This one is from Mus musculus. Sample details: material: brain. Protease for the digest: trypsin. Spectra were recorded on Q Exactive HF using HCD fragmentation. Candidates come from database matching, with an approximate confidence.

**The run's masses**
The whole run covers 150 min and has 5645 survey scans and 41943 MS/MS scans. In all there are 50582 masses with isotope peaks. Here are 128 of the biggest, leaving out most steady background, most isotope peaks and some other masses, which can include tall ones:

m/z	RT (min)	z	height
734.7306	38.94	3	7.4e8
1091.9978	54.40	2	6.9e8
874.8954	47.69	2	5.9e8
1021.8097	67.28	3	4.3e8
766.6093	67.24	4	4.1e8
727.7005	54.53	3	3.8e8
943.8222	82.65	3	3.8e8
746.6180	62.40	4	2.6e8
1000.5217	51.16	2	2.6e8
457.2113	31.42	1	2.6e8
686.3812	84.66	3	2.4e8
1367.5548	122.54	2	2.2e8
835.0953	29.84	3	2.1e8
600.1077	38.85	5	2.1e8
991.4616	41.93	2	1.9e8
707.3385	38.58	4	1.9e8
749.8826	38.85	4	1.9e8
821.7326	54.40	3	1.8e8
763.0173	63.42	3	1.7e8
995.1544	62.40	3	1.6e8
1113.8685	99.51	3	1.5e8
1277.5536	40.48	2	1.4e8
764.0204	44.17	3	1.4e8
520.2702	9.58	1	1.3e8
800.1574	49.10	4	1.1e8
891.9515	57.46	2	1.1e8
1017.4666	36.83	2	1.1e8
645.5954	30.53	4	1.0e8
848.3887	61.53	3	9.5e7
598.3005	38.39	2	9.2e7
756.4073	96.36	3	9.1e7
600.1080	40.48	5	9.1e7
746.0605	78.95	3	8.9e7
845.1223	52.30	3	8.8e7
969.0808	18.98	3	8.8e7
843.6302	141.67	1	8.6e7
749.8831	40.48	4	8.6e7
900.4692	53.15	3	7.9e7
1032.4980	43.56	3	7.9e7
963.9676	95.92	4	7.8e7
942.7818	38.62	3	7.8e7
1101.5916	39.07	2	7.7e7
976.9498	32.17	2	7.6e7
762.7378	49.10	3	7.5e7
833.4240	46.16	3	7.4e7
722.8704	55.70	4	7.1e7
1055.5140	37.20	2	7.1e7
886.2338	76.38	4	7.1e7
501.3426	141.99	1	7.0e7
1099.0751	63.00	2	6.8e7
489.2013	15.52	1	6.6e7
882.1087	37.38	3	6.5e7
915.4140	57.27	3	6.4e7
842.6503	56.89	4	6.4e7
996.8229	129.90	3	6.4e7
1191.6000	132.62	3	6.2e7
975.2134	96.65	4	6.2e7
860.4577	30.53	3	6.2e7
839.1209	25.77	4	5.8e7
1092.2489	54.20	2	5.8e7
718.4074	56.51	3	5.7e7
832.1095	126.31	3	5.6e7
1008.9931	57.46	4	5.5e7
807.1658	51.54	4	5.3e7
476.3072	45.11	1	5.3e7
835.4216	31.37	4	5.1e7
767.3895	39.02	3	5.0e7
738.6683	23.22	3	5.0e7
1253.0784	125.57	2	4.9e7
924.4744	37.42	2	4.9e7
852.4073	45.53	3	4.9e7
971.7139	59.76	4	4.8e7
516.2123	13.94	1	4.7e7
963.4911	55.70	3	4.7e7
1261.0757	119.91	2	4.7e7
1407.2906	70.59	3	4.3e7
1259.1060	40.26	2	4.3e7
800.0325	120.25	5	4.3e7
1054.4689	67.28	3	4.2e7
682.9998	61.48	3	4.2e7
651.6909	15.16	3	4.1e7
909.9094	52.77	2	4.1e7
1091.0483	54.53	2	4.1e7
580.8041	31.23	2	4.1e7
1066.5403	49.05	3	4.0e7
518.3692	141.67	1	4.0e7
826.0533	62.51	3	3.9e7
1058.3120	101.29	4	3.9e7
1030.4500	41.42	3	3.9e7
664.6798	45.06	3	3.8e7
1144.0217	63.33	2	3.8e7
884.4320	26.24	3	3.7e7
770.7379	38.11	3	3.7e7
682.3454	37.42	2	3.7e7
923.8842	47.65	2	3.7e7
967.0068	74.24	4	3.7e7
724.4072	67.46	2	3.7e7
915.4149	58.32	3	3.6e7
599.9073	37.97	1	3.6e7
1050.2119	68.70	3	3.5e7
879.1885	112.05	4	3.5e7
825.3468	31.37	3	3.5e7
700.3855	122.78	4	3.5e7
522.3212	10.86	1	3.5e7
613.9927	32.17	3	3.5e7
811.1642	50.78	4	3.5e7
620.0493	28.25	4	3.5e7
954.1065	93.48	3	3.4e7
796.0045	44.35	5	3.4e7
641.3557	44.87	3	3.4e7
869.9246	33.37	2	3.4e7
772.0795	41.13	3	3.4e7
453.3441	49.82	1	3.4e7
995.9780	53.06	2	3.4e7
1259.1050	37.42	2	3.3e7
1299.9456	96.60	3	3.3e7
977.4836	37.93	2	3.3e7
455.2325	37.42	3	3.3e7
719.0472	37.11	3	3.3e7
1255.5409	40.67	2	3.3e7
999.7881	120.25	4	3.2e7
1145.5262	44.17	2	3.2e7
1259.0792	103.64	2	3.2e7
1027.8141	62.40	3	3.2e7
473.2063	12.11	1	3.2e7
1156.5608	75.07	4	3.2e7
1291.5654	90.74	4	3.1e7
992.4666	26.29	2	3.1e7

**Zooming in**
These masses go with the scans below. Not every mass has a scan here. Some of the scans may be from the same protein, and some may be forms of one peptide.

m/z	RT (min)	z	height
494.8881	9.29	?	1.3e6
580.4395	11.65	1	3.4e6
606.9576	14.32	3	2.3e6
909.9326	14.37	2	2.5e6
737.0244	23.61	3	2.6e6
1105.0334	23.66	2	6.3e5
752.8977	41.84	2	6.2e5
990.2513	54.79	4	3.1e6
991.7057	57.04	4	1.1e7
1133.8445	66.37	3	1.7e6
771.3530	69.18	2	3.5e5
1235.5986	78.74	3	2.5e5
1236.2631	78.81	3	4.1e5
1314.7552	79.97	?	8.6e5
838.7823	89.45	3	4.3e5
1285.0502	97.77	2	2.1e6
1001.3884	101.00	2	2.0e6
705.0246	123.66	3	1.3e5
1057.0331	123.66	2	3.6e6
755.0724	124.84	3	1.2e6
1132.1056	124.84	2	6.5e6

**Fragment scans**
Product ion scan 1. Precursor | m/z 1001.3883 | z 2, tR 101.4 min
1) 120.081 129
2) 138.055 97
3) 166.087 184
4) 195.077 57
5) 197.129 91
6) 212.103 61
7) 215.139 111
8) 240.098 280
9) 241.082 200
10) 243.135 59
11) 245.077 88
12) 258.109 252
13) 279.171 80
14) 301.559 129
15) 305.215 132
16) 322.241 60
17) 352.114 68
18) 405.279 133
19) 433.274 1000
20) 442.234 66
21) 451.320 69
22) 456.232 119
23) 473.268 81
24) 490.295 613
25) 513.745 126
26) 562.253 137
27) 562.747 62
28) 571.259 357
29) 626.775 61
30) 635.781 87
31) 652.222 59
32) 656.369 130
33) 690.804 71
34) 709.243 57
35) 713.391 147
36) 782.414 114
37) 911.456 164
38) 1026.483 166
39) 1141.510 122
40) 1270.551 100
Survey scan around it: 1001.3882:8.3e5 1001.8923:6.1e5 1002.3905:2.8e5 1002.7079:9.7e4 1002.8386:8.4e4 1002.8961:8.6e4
Putative peptide: [TMTpro]-QGPS[Phospho]GS[Phospho]EDDEQELF
Assignment confidence: 90%
Not ruled out: none in contention
From: Sodium/hydrogen exchanger 8 (Slc9a8, Q8R4D1)
Labelled peaks: 120.081 [imm F], 166.087 [y1], 215.139 [int. EL-CO], 240.098 [int. EQ-H2O], 243.135 [int. EL], 245.077 [int. ED], 258.109 [int. EQ], 279.171 [y2], 305.215 [tag ion], 405.279 [a1], 433.274 [b1], 473.268 [b2-NH3], 490.295 [b2], 656.369 [b4-H3PO4], 713.391 [b5-H3PO4]

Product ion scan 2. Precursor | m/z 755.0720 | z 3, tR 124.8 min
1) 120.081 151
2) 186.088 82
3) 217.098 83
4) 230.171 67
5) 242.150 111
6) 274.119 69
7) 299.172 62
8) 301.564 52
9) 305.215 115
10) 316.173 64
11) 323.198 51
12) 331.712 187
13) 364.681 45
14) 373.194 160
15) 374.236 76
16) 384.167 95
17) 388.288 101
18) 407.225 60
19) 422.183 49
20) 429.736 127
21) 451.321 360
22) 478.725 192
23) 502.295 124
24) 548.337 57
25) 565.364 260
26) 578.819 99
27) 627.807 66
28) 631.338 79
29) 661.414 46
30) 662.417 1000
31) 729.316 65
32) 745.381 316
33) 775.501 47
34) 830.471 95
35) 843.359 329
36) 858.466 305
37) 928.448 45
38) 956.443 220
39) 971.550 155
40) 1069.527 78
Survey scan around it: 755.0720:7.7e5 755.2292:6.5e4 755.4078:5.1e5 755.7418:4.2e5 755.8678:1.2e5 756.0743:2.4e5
Putative peptide: [TMTpro]-S[Phospho]QENILQGFSLPNK[TMTpro]
Assignment confidence: 99%
Not ruled out: none in contention
From: Leucine zipper protein 1 (Luzp1, Q8R4U7)
Labelled peaks: 120.081 [imm F], 186.088 [int. QG], 242.150 [int. LQ], 299.172 [int. LQG], 305.215 [tag ion], 323.198 [y3-NH3²⁺], 331.712 [y3²⁺], 451.321 [y1], 502.295 [b2-H3PO4], 548.337 [y2-NH3], 565.364 [y2], 631.338 [b3-H3PO4], 662.417 [y3], 729.316 [b3], 745.381 [b4-H3PO4], 775.501 [y4], 843.359 [b4], 858.466 [b5-H3PO4], 928.448 [a5], 956.443 [b5], 971.550 [b6-H3PO4], 1069.527 [b6]

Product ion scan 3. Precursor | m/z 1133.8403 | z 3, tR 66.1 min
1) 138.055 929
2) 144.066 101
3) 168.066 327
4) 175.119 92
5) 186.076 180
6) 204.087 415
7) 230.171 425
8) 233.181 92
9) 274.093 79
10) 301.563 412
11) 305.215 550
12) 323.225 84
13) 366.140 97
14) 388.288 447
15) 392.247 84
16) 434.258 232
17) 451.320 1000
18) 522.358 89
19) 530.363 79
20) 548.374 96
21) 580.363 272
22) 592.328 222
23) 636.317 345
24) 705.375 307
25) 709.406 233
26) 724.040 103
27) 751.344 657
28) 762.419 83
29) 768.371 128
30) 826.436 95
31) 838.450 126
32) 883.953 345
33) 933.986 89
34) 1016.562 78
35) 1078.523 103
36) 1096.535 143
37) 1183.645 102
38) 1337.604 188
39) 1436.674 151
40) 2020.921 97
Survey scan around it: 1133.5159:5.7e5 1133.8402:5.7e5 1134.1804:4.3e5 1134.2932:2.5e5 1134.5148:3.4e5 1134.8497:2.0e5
Putative peptide: not identified

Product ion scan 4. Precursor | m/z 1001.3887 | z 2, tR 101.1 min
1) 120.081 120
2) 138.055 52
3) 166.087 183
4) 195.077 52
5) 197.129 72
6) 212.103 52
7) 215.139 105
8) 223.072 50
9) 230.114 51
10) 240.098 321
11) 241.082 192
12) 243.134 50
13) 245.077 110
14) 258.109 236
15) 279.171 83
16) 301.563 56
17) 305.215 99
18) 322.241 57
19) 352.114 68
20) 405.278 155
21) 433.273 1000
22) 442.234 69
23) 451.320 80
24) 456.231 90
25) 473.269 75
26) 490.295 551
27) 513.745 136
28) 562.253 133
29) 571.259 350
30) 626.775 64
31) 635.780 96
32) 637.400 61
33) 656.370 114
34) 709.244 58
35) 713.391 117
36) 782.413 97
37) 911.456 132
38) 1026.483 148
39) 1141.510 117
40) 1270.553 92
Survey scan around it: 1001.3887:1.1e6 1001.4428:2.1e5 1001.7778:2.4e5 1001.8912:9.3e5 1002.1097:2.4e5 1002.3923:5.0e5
The same precursor as scan 1 and at about the same time. Recurring here: scan 1's b1, b2, y1 and y2.
Putative peptide: [TMTpro]-QGPS[Phospho]GS[Phospho]EDDEQELF
Assignment confidence: 90%
Not ruled out: none in contention
From: Sodium/hydrogen exchanger 8 (Slc9a8, Q8R4D1)
Labelled peaks: 120.081 [imm F], 166.087 [y1], 215.139 [int. EL-CO], 230.114 [int. EQ-CO], 240.098 [int. EQ-H2O], 243.134 [int. EL], 245.077 [int. ED], 258.109 [int. EQ], 279.171 [y2], 305.215 [tag ion], 405.278 [a1], 433.273 [b1], 473.269 [b2-NH3], 490.295 [b2], 656.370 [b4-H3PO4], 713.391 [b5-H3PO4]

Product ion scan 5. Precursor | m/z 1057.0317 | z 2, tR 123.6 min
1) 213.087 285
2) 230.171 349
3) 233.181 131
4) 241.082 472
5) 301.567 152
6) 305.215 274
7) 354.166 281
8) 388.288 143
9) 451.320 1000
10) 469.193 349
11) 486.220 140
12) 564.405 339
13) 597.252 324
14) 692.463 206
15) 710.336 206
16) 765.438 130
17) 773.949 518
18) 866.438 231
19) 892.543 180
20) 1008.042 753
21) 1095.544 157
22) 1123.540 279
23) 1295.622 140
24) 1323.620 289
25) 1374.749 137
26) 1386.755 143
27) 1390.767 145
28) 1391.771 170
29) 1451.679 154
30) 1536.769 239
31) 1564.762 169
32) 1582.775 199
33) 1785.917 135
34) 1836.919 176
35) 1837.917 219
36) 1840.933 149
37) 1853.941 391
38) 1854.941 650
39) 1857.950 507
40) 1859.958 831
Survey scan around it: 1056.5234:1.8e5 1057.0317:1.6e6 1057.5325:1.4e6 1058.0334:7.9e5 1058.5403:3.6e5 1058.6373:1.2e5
Putative peptide: [Acetyl]-S[Phospho]ELDQLRQEAEQLK[TMTpro]
Assignment confidence: 99%
Not ruled out: none in contention
From: Guanine nucleotide-binding protein G(I)/G(S)/G(T) subunit beta-1 (Gnb1, P62874)
Labelled peaks: 241.082 [b2-H3PO4], 305.215 [tag ion], 354.166 [b3-H3PO4], 451.320 [y1], 469.193 [b4-H3PO4], 486.220 [int. ELDQ], 564.405 [y2], 597.252 [b5-H3PO4], 692.463 [y3], 710.336 [b6-H3PO4], 765.438 [y10-NH3²⁺], 773.949 [y10²⁺], 866.438 [b7-H3PO4], 892.543 [y5], 1008.042 [p-H3PO4²⁺], 1123.540 [b9-H3PO4], 1323.620 [b11-H3PO4], 1451.679 [b12-H3PO4], 1564.762 [b13-H3PO4]

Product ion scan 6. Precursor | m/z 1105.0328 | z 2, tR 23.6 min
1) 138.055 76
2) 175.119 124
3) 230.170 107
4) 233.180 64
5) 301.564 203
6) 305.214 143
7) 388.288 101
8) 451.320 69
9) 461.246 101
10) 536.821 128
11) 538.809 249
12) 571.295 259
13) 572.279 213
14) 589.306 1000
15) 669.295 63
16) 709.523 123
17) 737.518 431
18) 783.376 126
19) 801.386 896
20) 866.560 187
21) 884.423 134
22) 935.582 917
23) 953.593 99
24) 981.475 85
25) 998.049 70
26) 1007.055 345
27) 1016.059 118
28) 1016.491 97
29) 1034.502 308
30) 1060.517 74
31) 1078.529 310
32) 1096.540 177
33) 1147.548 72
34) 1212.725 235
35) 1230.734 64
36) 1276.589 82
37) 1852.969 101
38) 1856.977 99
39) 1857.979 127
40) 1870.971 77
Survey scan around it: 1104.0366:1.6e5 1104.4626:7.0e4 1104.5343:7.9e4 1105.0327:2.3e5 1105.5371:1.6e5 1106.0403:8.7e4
Putative peptide: [TMTpro]-K[TMTpro]ES[Phospho]PPT[Phospho]PDQGAASR
Assignment confidence: 99%
Not ruled out: none in contention
From: Serine/threonine-protein kinase PAK 5 (Pak5, Q8C015)
Labelled peaks: 175.119 [y1], 305.214 [tag ion], 461.246 [y5], 571.295 [y6-H2O], 572.279 [y6-NH3], 589.306 [y6], 709.523 [a1], 737.518 [b1], 783.376 [y8-H2O], 801.386 [y8], 866.560 [b2], 884.423 [y9-H3PO4], 935.582 [b3-H3PO4], 981.475 [y10-H3PO4], 1078.529 [y11-H3PO4]

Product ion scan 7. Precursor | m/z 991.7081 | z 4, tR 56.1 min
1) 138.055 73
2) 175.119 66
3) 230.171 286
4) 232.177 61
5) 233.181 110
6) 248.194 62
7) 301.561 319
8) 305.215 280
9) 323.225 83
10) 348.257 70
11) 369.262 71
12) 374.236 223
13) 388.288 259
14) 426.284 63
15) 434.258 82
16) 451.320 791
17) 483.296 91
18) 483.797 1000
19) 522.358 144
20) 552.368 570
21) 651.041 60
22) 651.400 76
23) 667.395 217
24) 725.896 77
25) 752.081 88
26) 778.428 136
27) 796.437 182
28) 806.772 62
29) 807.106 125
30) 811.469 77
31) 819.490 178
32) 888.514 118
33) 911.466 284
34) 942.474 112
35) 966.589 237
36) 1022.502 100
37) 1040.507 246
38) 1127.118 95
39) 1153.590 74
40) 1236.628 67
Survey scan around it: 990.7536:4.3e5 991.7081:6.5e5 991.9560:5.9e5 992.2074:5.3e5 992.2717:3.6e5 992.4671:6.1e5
Putative peptide: [TMTpro]-K[TMTpro]NDGVK[TMTpro]ES[Phospho]S[Phospho]ES[Phospho]TNTT[Phospho]IEDEDTK[TMTpro]
Assignment confidence: 15%
Not ruled out: [TMTpro]-K[TMTpro]NDGVK[TMTpro]ES[Phospho]SES[Phospho]T[Phospho]NTT[Phospho]IEDEDTK[TMTpro], probability 10%; [TMTpro]-K[TMTpro]NDGVK[TMTpro]ES[Phospho]S[Phospho]EST[Phospho]NTT[Phospho]IEDEDTK[TMTpro], probability 10%; [TMTpro]-K[TMTpro]NDGVK[TMTpro]ESS[Phospho]ES[Phospho]T[Phospho]NTT[Phospho]IEDEDTK[TMTpro], probability 10%; something unlisted, probability 55%
The fragments leave the site open.
From: Calcium/calmodulin-dependent protein kinase type II subunit alpha (Camk2a, P11798), if the peptide is right
Labelled peaks (first sequence): 305.215 [tag ion], 369.262 [b1²⁺], 426.284 [b2²⁺], 451.320 [y1], 483.797 [b3²⁺], 552.368 [y2], 667.395 [y3], 778.428 [y4-H2O], 796.437 [y4], 911.466 [y5], 966.589 [b3], 1022.502 [y6-H2O], 1040.507 [y6], 1153.590 [y7], 1236.628 [y8-H3PO4]

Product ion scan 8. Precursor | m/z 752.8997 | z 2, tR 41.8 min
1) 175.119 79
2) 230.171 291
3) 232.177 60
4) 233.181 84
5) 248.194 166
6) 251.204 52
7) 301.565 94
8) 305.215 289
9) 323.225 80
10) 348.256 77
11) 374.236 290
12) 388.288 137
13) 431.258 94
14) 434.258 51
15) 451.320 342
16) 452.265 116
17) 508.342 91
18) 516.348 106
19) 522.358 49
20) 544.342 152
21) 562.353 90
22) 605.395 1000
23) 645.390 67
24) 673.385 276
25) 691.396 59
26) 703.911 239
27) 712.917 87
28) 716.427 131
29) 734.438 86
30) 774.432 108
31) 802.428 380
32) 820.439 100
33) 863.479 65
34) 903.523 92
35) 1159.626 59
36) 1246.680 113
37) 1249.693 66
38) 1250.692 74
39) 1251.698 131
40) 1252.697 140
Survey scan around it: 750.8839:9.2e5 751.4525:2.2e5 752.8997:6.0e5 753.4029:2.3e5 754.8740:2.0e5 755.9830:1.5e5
Putative peptide: [TMTpro]-S[Phospho]GLEEPGK[TMTpro]
Assignment confidence: 99%
Not ruled out: none in contention
From: Liprin-alpha-3 (Ppfia3, P60469)
Labelled peaks: 305.215 [tag ion], 431.258 [b2-H3PO4], 451.320 [y1], 508.342 [y2], 544.342 [b3-H3PO4], 605.395 [y3], 673.385 [b4-H3PO4], 703.911 [p-H3PO4²⁺], 716.427 [y4-H2O], 734.438 [y4], 802.428 [b5-H3PO4], 863.479 [y5]

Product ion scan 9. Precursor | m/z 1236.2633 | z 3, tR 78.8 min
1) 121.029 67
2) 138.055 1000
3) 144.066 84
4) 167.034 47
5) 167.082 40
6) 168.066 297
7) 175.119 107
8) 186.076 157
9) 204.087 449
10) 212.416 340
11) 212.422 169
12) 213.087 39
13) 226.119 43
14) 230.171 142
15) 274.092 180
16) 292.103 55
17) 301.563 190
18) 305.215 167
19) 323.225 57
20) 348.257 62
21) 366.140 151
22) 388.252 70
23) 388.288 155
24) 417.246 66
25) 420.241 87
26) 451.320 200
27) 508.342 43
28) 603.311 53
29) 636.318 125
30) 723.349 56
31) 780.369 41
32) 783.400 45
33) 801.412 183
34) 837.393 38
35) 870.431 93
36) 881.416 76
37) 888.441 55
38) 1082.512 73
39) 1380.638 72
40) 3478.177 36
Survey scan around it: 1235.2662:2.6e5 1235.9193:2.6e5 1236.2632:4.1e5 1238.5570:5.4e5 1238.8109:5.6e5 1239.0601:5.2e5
Putative peptide: [TMTpro]-DTDSGTPFNSPVSANK[TMTpro]PSNPDS[Phospho]PTGEIER with an M+2 precursor
Assignment confidence: 70%
Not ruled out: [TMTpro]-DTDSGTPFNS[Phospho]PVSANK[TMTpro]PSNPDSPTGEIER with an M+2 precursor, probability 10%; [TMTpro]-DTDSGTPFNSPVSANK[TMTpro]PS[Phospho]NPDSPTGEIER with an M+2 precursor, probability 5%; something unlisted, probability 15%
The fragments leave the site open.
From: Poly(A) polymerase gamma (Papolg, Q6PCL9)
Labelled peaks (first sequence): 175.119 [y1], 305.215 [tag ion], 417.246 [y3], 420.241 [b1], 603.311 [y5], 636.318 [b3], 723.349 [b4], 780.369 [b5], 783.400 [y7-H2O], 801.412 [y7], 870.431 [y8-H3PO4], 881.416 [b6], 1082.512 [y10-H3PO4], 1380.638 [y13-H3PO4]

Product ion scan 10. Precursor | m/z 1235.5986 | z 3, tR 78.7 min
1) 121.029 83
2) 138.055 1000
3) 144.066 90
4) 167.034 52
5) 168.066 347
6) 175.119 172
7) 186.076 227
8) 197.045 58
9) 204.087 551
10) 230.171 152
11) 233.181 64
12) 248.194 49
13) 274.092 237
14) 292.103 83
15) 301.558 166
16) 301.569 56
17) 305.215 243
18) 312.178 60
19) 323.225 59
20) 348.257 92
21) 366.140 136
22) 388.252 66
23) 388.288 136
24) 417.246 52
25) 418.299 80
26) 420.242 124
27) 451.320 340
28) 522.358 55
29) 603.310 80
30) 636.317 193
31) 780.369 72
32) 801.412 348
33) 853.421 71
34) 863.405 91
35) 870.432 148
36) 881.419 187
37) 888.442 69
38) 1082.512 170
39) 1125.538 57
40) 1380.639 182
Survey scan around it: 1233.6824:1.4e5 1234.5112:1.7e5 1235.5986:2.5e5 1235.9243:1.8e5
Putative peptide: [TMTpro]-DTDSGTPFNSPVSANK[TMTpro]PSNPDS[Phospho]PTGEIER
Assignment confidence: 85%
Not ruled out: something unlisted, probability 15%
From: Poly(A) polymerase gamma (Papolg, Q6PCL9)
Labelled peaks: 175.119 [y1], 305.215 [tag ion], 417.246 [y3], 420.242 [b1], 603.310 [y5], 636.317 [b3], 780.369 [b5], 801.412 [y7], 853.421 [a6], 863.405 [b6-H2O], 870.432 [y8-H3PO4], 881.419 [b6], 1082.512 [y10-H3PO4], 1125.538 [b8], 1380.639 [y13-H3PO4]

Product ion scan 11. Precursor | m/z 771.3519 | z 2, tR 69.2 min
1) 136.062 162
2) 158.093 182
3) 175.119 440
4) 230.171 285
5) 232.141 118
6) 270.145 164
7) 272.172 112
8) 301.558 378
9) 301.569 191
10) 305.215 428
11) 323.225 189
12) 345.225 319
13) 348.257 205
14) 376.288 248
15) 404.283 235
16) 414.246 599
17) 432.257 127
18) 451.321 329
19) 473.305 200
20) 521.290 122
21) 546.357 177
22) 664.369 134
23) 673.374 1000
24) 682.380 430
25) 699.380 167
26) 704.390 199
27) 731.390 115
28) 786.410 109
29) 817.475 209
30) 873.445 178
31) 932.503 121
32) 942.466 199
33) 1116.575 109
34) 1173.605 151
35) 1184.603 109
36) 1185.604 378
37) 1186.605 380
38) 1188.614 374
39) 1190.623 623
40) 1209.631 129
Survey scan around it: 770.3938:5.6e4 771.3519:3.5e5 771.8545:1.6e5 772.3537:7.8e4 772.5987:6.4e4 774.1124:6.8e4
Putative peptide: [TMTpro]-VS[Phospho]SSGLDS[Phospho]LGR
Assignment confidence: 98%
Not ruled out: none in contention
From: Liprin-alpha-3 (Ppfia3, P60469)
Labelled peaks: 158.093 [y1-NH3], 175.119 [y1], 232.141 [y2], 305.215 [tag ion], 345.225 [y3], 376.288 [a1], 404.283 [b1], 414.246 [y4-H3PO4], 473.305 [b2-H3PO4], 699.380 [y7-H3PO4], 704.390 [b5-H3PO4], 786.410 [y8-H3PO4], 817.475 [b6-H3PO4], 873.445 [y9-H3PO4], 932.503 [b7-H3PO4]

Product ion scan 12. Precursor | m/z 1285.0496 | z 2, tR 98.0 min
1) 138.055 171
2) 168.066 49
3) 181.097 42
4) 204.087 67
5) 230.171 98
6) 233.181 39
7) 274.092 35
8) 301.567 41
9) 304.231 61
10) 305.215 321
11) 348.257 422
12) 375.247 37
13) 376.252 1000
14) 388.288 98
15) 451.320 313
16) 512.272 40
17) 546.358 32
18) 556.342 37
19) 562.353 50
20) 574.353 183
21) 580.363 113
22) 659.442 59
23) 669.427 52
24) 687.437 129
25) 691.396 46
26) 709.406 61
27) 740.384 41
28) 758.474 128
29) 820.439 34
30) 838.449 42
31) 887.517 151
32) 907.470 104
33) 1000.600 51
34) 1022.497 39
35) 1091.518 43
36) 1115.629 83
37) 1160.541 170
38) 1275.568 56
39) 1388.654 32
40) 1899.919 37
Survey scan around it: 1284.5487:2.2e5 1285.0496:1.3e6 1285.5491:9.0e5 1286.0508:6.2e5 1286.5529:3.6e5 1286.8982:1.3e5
Putative peptide: [TMTpro]-APTLAELDS[Phospho]S[Phospho]DS[Phospho]EEEK[TMTpro]
Assignment confidence: 99%
Not ruled out: none in contention
From: Protein spire homolog 1 (Spire1, Q52KF3)
Labelled peaks: 305.215 [tag ion], 348.257 [a1], 376.252 [b1], 451.320 [y1], 512.272 [int. PTLAE], 546.358 [a3], 556.342 [b3-H2O], 562.353 [y2-H2O], 574.353 [b3], 580.363 [y2], 659.442 [a4], 669.427 [b4-H2O], 687.437 [b4], 691.396 [y3-H2O], 709.406 [y3], 758.474 [b5], 820.439 [y4-H2O], 838.449 [y4], 887.517 [b6], 907.470 [y5-H3PO4], 1000.600 [b7], 1022.497 [y6-H3PO4], 1115.629 [b8]

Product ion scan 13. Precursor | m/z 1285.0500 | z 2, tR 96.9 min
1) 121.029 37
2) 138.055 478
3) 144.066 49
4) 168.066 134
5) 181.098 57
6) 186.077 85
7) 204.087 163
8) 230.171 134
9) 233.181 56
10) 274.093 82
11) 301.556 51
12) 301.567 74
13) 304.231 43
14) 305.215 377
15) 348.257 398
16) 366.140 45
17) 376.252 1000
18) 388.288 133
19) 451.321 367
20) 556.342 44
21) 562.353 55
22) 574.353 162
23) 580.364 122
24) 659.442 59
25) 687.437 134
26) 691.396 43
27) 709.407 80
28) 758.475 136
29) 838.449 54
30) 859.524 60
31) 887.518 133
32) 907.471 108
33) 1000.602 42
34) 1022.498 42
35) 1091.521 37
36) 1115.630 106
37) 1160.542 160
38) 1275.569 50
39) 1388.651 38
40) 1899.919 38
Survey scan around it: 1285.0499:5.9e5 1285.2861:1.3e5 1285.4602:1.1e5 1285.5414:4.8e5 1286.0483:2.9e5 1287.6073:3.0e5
The same precursor as scan 12. The peaks in common include that scan's b5, b6, b7, b8, y1, y2, y3 and y4.
Putative peptide: [TMTpro]-APTLAELDS[Phospho]S[Phospho]DS[Phospho]EEEK[TMTpro]
Assignment confidence: 99%
Not ruled out: none in contention
From: Protein spire homolog 1 (Spire1, Q52KF3)
Labelled peaks: 305.215 [tag ion], 348.257 [a1], 376.252 [b1], 451.321 [y1], 556.342 [b3-H2O], 562.353 [y2-H2O], 574.353 [b3], 580.364 [y2], 659.442 [a4], 687.437 [b4], 691.396 [y3-H2O], 709.407 [y3], 758.475 [b5], 838.449 [y4], 859.524 [a6], 887.518 [b6], 907.471 [y5-H3PO4], 1000.602 [b7], 1022.498 [y6-H3PO4], 1115.630 [b8]

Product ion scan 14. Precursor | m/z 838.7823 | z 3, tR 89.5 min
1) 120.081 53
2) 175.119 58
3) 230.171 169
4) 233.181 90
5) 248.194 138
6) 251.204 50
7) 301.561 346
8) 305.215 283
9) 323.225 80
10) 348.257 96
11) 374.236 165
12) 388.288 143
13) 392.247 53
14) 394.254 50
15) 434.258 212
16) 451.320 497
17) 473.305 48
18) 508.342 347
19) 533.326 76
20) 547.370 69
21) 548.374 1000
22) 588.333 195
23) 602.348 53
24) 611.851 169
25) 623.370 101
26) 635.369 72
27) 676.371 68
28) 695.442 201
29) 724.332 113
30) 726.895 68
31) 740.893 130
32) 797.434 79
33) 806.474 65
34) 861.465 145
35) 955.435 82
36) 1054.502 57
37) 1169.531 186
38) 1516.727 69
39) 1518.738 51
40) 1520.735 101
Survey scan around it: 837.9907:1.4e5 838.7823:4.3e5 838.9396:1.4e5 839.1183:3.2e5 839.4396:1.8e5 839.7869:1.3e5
Putative peptide: [TMTpro]-S[Phospho]VDK[TMTpro]SDEELQFPK[TMTpro]
Assignment confidence: 98%
Not ruled out: none in contention
From: Protein spire homolog 1 (Spire1, Q52KF3)
Labelled peaks: 120.081 [imm F], 305.215 [tag ion], 451.320 [y1], 473.305 [b2-H3PO4], 533.326 [y6²⁺], 548.374 [y2], 588.333 [b3-H3PO4], 611.851 [b6-H3PO4²⁺], 635.369 [int. DK[TMTpro]S], 676.371 [b7-H3PO4²⁺], 695.442 [y3], 740.893 [b8-H3PO4²⁺], 797.434 [b9-H3PO4²⁺], 806.474 [y4-NH3], 861.465 [b10-H3PO4²⁺]

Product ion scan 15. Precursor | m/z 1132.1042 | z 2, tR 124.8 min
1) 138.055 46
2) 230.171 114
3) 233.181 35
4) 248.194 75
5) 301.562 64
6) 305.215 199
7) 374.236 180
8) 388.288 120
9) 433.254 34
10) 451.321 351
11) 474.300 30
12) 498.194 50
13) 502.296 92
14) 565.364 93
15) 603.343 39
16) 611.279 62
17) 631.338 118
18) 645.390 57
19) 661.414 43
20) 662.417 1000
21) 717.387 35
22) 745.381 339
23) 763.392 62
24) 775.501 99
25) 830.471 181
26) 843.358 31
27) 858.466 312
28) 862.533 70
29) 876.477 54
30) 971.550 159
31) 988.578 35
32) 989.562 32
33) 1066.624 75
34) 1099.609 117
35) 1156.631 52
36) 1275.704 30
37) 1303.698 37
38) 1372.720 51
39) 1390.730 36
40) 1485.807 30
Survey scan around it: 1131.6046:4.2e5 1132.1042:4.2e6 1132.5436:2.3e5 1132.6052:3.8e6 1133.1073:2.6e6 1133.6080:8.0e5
Same neutral mass as scan 2, at another charge and at about the same time. Shared peaks include that scan's b4, y1, y2, y3 and y4.
Putative peptide: [TMTpro]-S[Phospho]QENILQGFSLPNK[TMTpro]
Assignment confidence: 99%
Not ruled out: none in contention
From: Leucine zipper protein 1 (Luzp1, Q8R4U7)
Labelled peaks: 305.215 [tag ion], 451.321 [y1], 502.296 [b2-H3PO4], 565.364 [y2], 631.338 [b3-H3PO4], 645.390 [y3-NH3], 662.417 [y3], 745.381 [b4-H3PO4], 775.501 [y4], 843.358 [b4], 858.466 [b5-H3PO4], 862.533 [y5], 971.550 [b6-H3PO4], 1066.624 [y7], 1099.609 [b7-H3PO4], 1156.631 [b8-H3PO4], 1303.698 [b9-H3PO4], 1390.730 [b10-H3PO4]

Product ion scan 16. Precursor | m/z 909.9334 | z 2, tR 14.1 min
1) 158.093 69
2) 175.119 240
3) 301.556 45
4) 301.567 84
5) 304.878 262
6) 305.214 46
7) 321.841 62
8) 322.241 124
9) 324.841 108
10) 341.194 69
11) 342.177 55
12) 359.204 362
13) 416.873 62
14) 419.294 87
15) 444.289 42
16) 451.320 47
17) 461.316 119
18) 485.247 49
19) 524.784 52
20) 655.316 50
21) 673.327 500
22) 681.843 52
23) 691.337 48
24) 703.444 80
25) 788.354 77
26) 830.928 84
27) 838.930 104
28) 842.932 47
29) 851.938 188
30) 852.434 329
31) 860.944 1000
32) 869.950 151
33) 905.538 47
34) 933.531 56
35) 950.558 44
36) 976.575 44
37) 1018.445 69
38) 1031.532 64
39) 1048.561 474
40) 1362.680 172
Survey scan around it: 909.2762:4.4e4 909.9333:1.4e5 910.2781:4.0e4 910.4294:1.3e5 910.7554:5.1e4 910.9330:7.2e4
Putative peptide: [TMTpro]-RLETEDTSGS[Phospho]PSR
Assignment confidence: 98%
Not ruled out: none in contention
From: Lamin-B2 (Lmnb2, P21619)
Labelled peaks: 158.093 [y1-NH3], 175.119 [y1], 305.214 [tag ion], 341.194 [y3-H2O], 342.177 [y3-NH3], 359.204 [y3], 461.316 [b1], 485.247 [y5-H3PO4], 524.784 [b6²⁺], 673.327 [y7-H3PO4], 681.843 [b10-H3PO4²⁺], 703.444 [b3], 788.354 [y8-H3PO4], 860.944 [p-H3PO4²⁺], 905.538 [a5], 933.531 [b5], 1018.445 [y10-H3PO4], 1031.532 [b6-NH3], 1048.561 [b6], 1362.680 [b10-H3PO4]

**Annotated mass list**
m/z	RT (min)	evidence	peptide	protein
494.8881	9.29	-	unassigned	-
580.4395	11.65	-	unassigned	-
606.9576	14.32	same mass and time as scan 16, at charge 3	[TMTpro]-RLETEDTSGS[Phospho]PSR	Lmnb2
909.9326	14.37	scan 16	[TMTpro]-RLETEDTSGS[Phospho]PSR	Lmnb2
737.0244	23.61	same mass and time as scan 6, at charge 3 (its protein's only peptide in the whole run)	[TMTpro]-K[TMTpro]ES[Phospho]PPT[Phospho]PDQGAASR	Pak5 (rests on one peptide)
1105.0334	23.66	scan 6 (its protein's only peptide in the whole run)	[TMTpro]-K[TMTpro]ES[Phospho]PPT[Phospho]PDQGAASR	Pak5 (rests on one peptide)
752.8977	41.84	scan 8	[TMTpro]-S[Phospho]GLEEPGK[TMTpro]	Ppfia3
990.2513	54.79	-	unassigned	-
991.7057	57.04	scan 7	[TMTpro]-K[TMTpro]NDGVK[TMTpro]ES[Phospho]S[Phospho]ES[Phospho]TNTT[Phospho]IEDEDTK[TMTpro] (only a guess)	Camk2a, if the peptide is right
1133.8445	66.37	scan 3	unassigned	-
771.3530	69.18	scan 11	[TMTpro]-VS[Phospho]SSGLDS[Phospho]LGR	Ppfia3
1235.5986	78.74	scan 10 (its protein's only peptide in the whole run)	[TMTpro]-DTDSGTPFNSPVSANK[TMTpro]PSNPDS[Phospho]PTGEIER	Papolg (rests on one peptide)
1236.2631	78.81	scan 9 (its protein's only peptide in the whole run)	[TMTpro]-DTDSGTPFNSPVSANK[TMTpro]PSNPDS[Phospho]PTGEIER with an M+2 precursor (site uncertain)	Papolg (rests on one peptide)
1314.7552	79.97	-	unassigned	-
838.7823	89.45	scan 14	[TMTpro]-S[Phospho]VDK[TMTpro]SDEELQFPK[TMTpro]	Spire1
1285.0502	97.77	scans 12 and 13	[TMTpro]-APTLAELDS[Phospho]S[Phospho]DS[Phospho]EEEK[TMTpro]	Spire1
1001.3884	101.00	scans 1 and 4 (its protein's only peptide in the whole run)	[TMTpro]-QGPS[Phospho]GS[Phospho]EDDEQELF	Slc9a8 (rests on one peptide)
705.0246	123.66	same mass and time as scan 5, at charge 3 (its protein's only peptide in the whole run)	[Acetyl]-S[Phospho]ELDQLRQEAEQLK[TMTpro]	Gnb1 (rests on one peptide)
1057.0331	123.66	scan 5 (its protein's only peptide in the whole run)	[Acetyl]-S[Phospho]ELDQLRQEAEQLK[TMTpro]	Gnb1 (rests on one peptide)
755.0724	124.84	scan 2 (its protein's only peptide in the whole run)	[TMTpro]-S[Phospho]QENILQGFSLPNK[TMTpro]	Luzp1 (rests on one peptide)
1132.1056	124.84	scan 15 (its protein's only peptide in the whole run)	[TMTpro]-S[Phospho]QENILQGFSLPNK[TMTpro]	Luzp1 (rests on one peptide)

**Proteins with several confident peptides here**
- Scans 8 and 11: 2 peptides of Liprin-alpha-3 (Ppfia3, P60469). These scans cover residues 207-214 and 638-648 of its 1194 residues.
- Scans 12, 13 and 14: 2 peptides of Protein spire homolog 1 (Spire1, Q52KF3). These scans cover residues 297-312 and 520-532 of its 598 residues.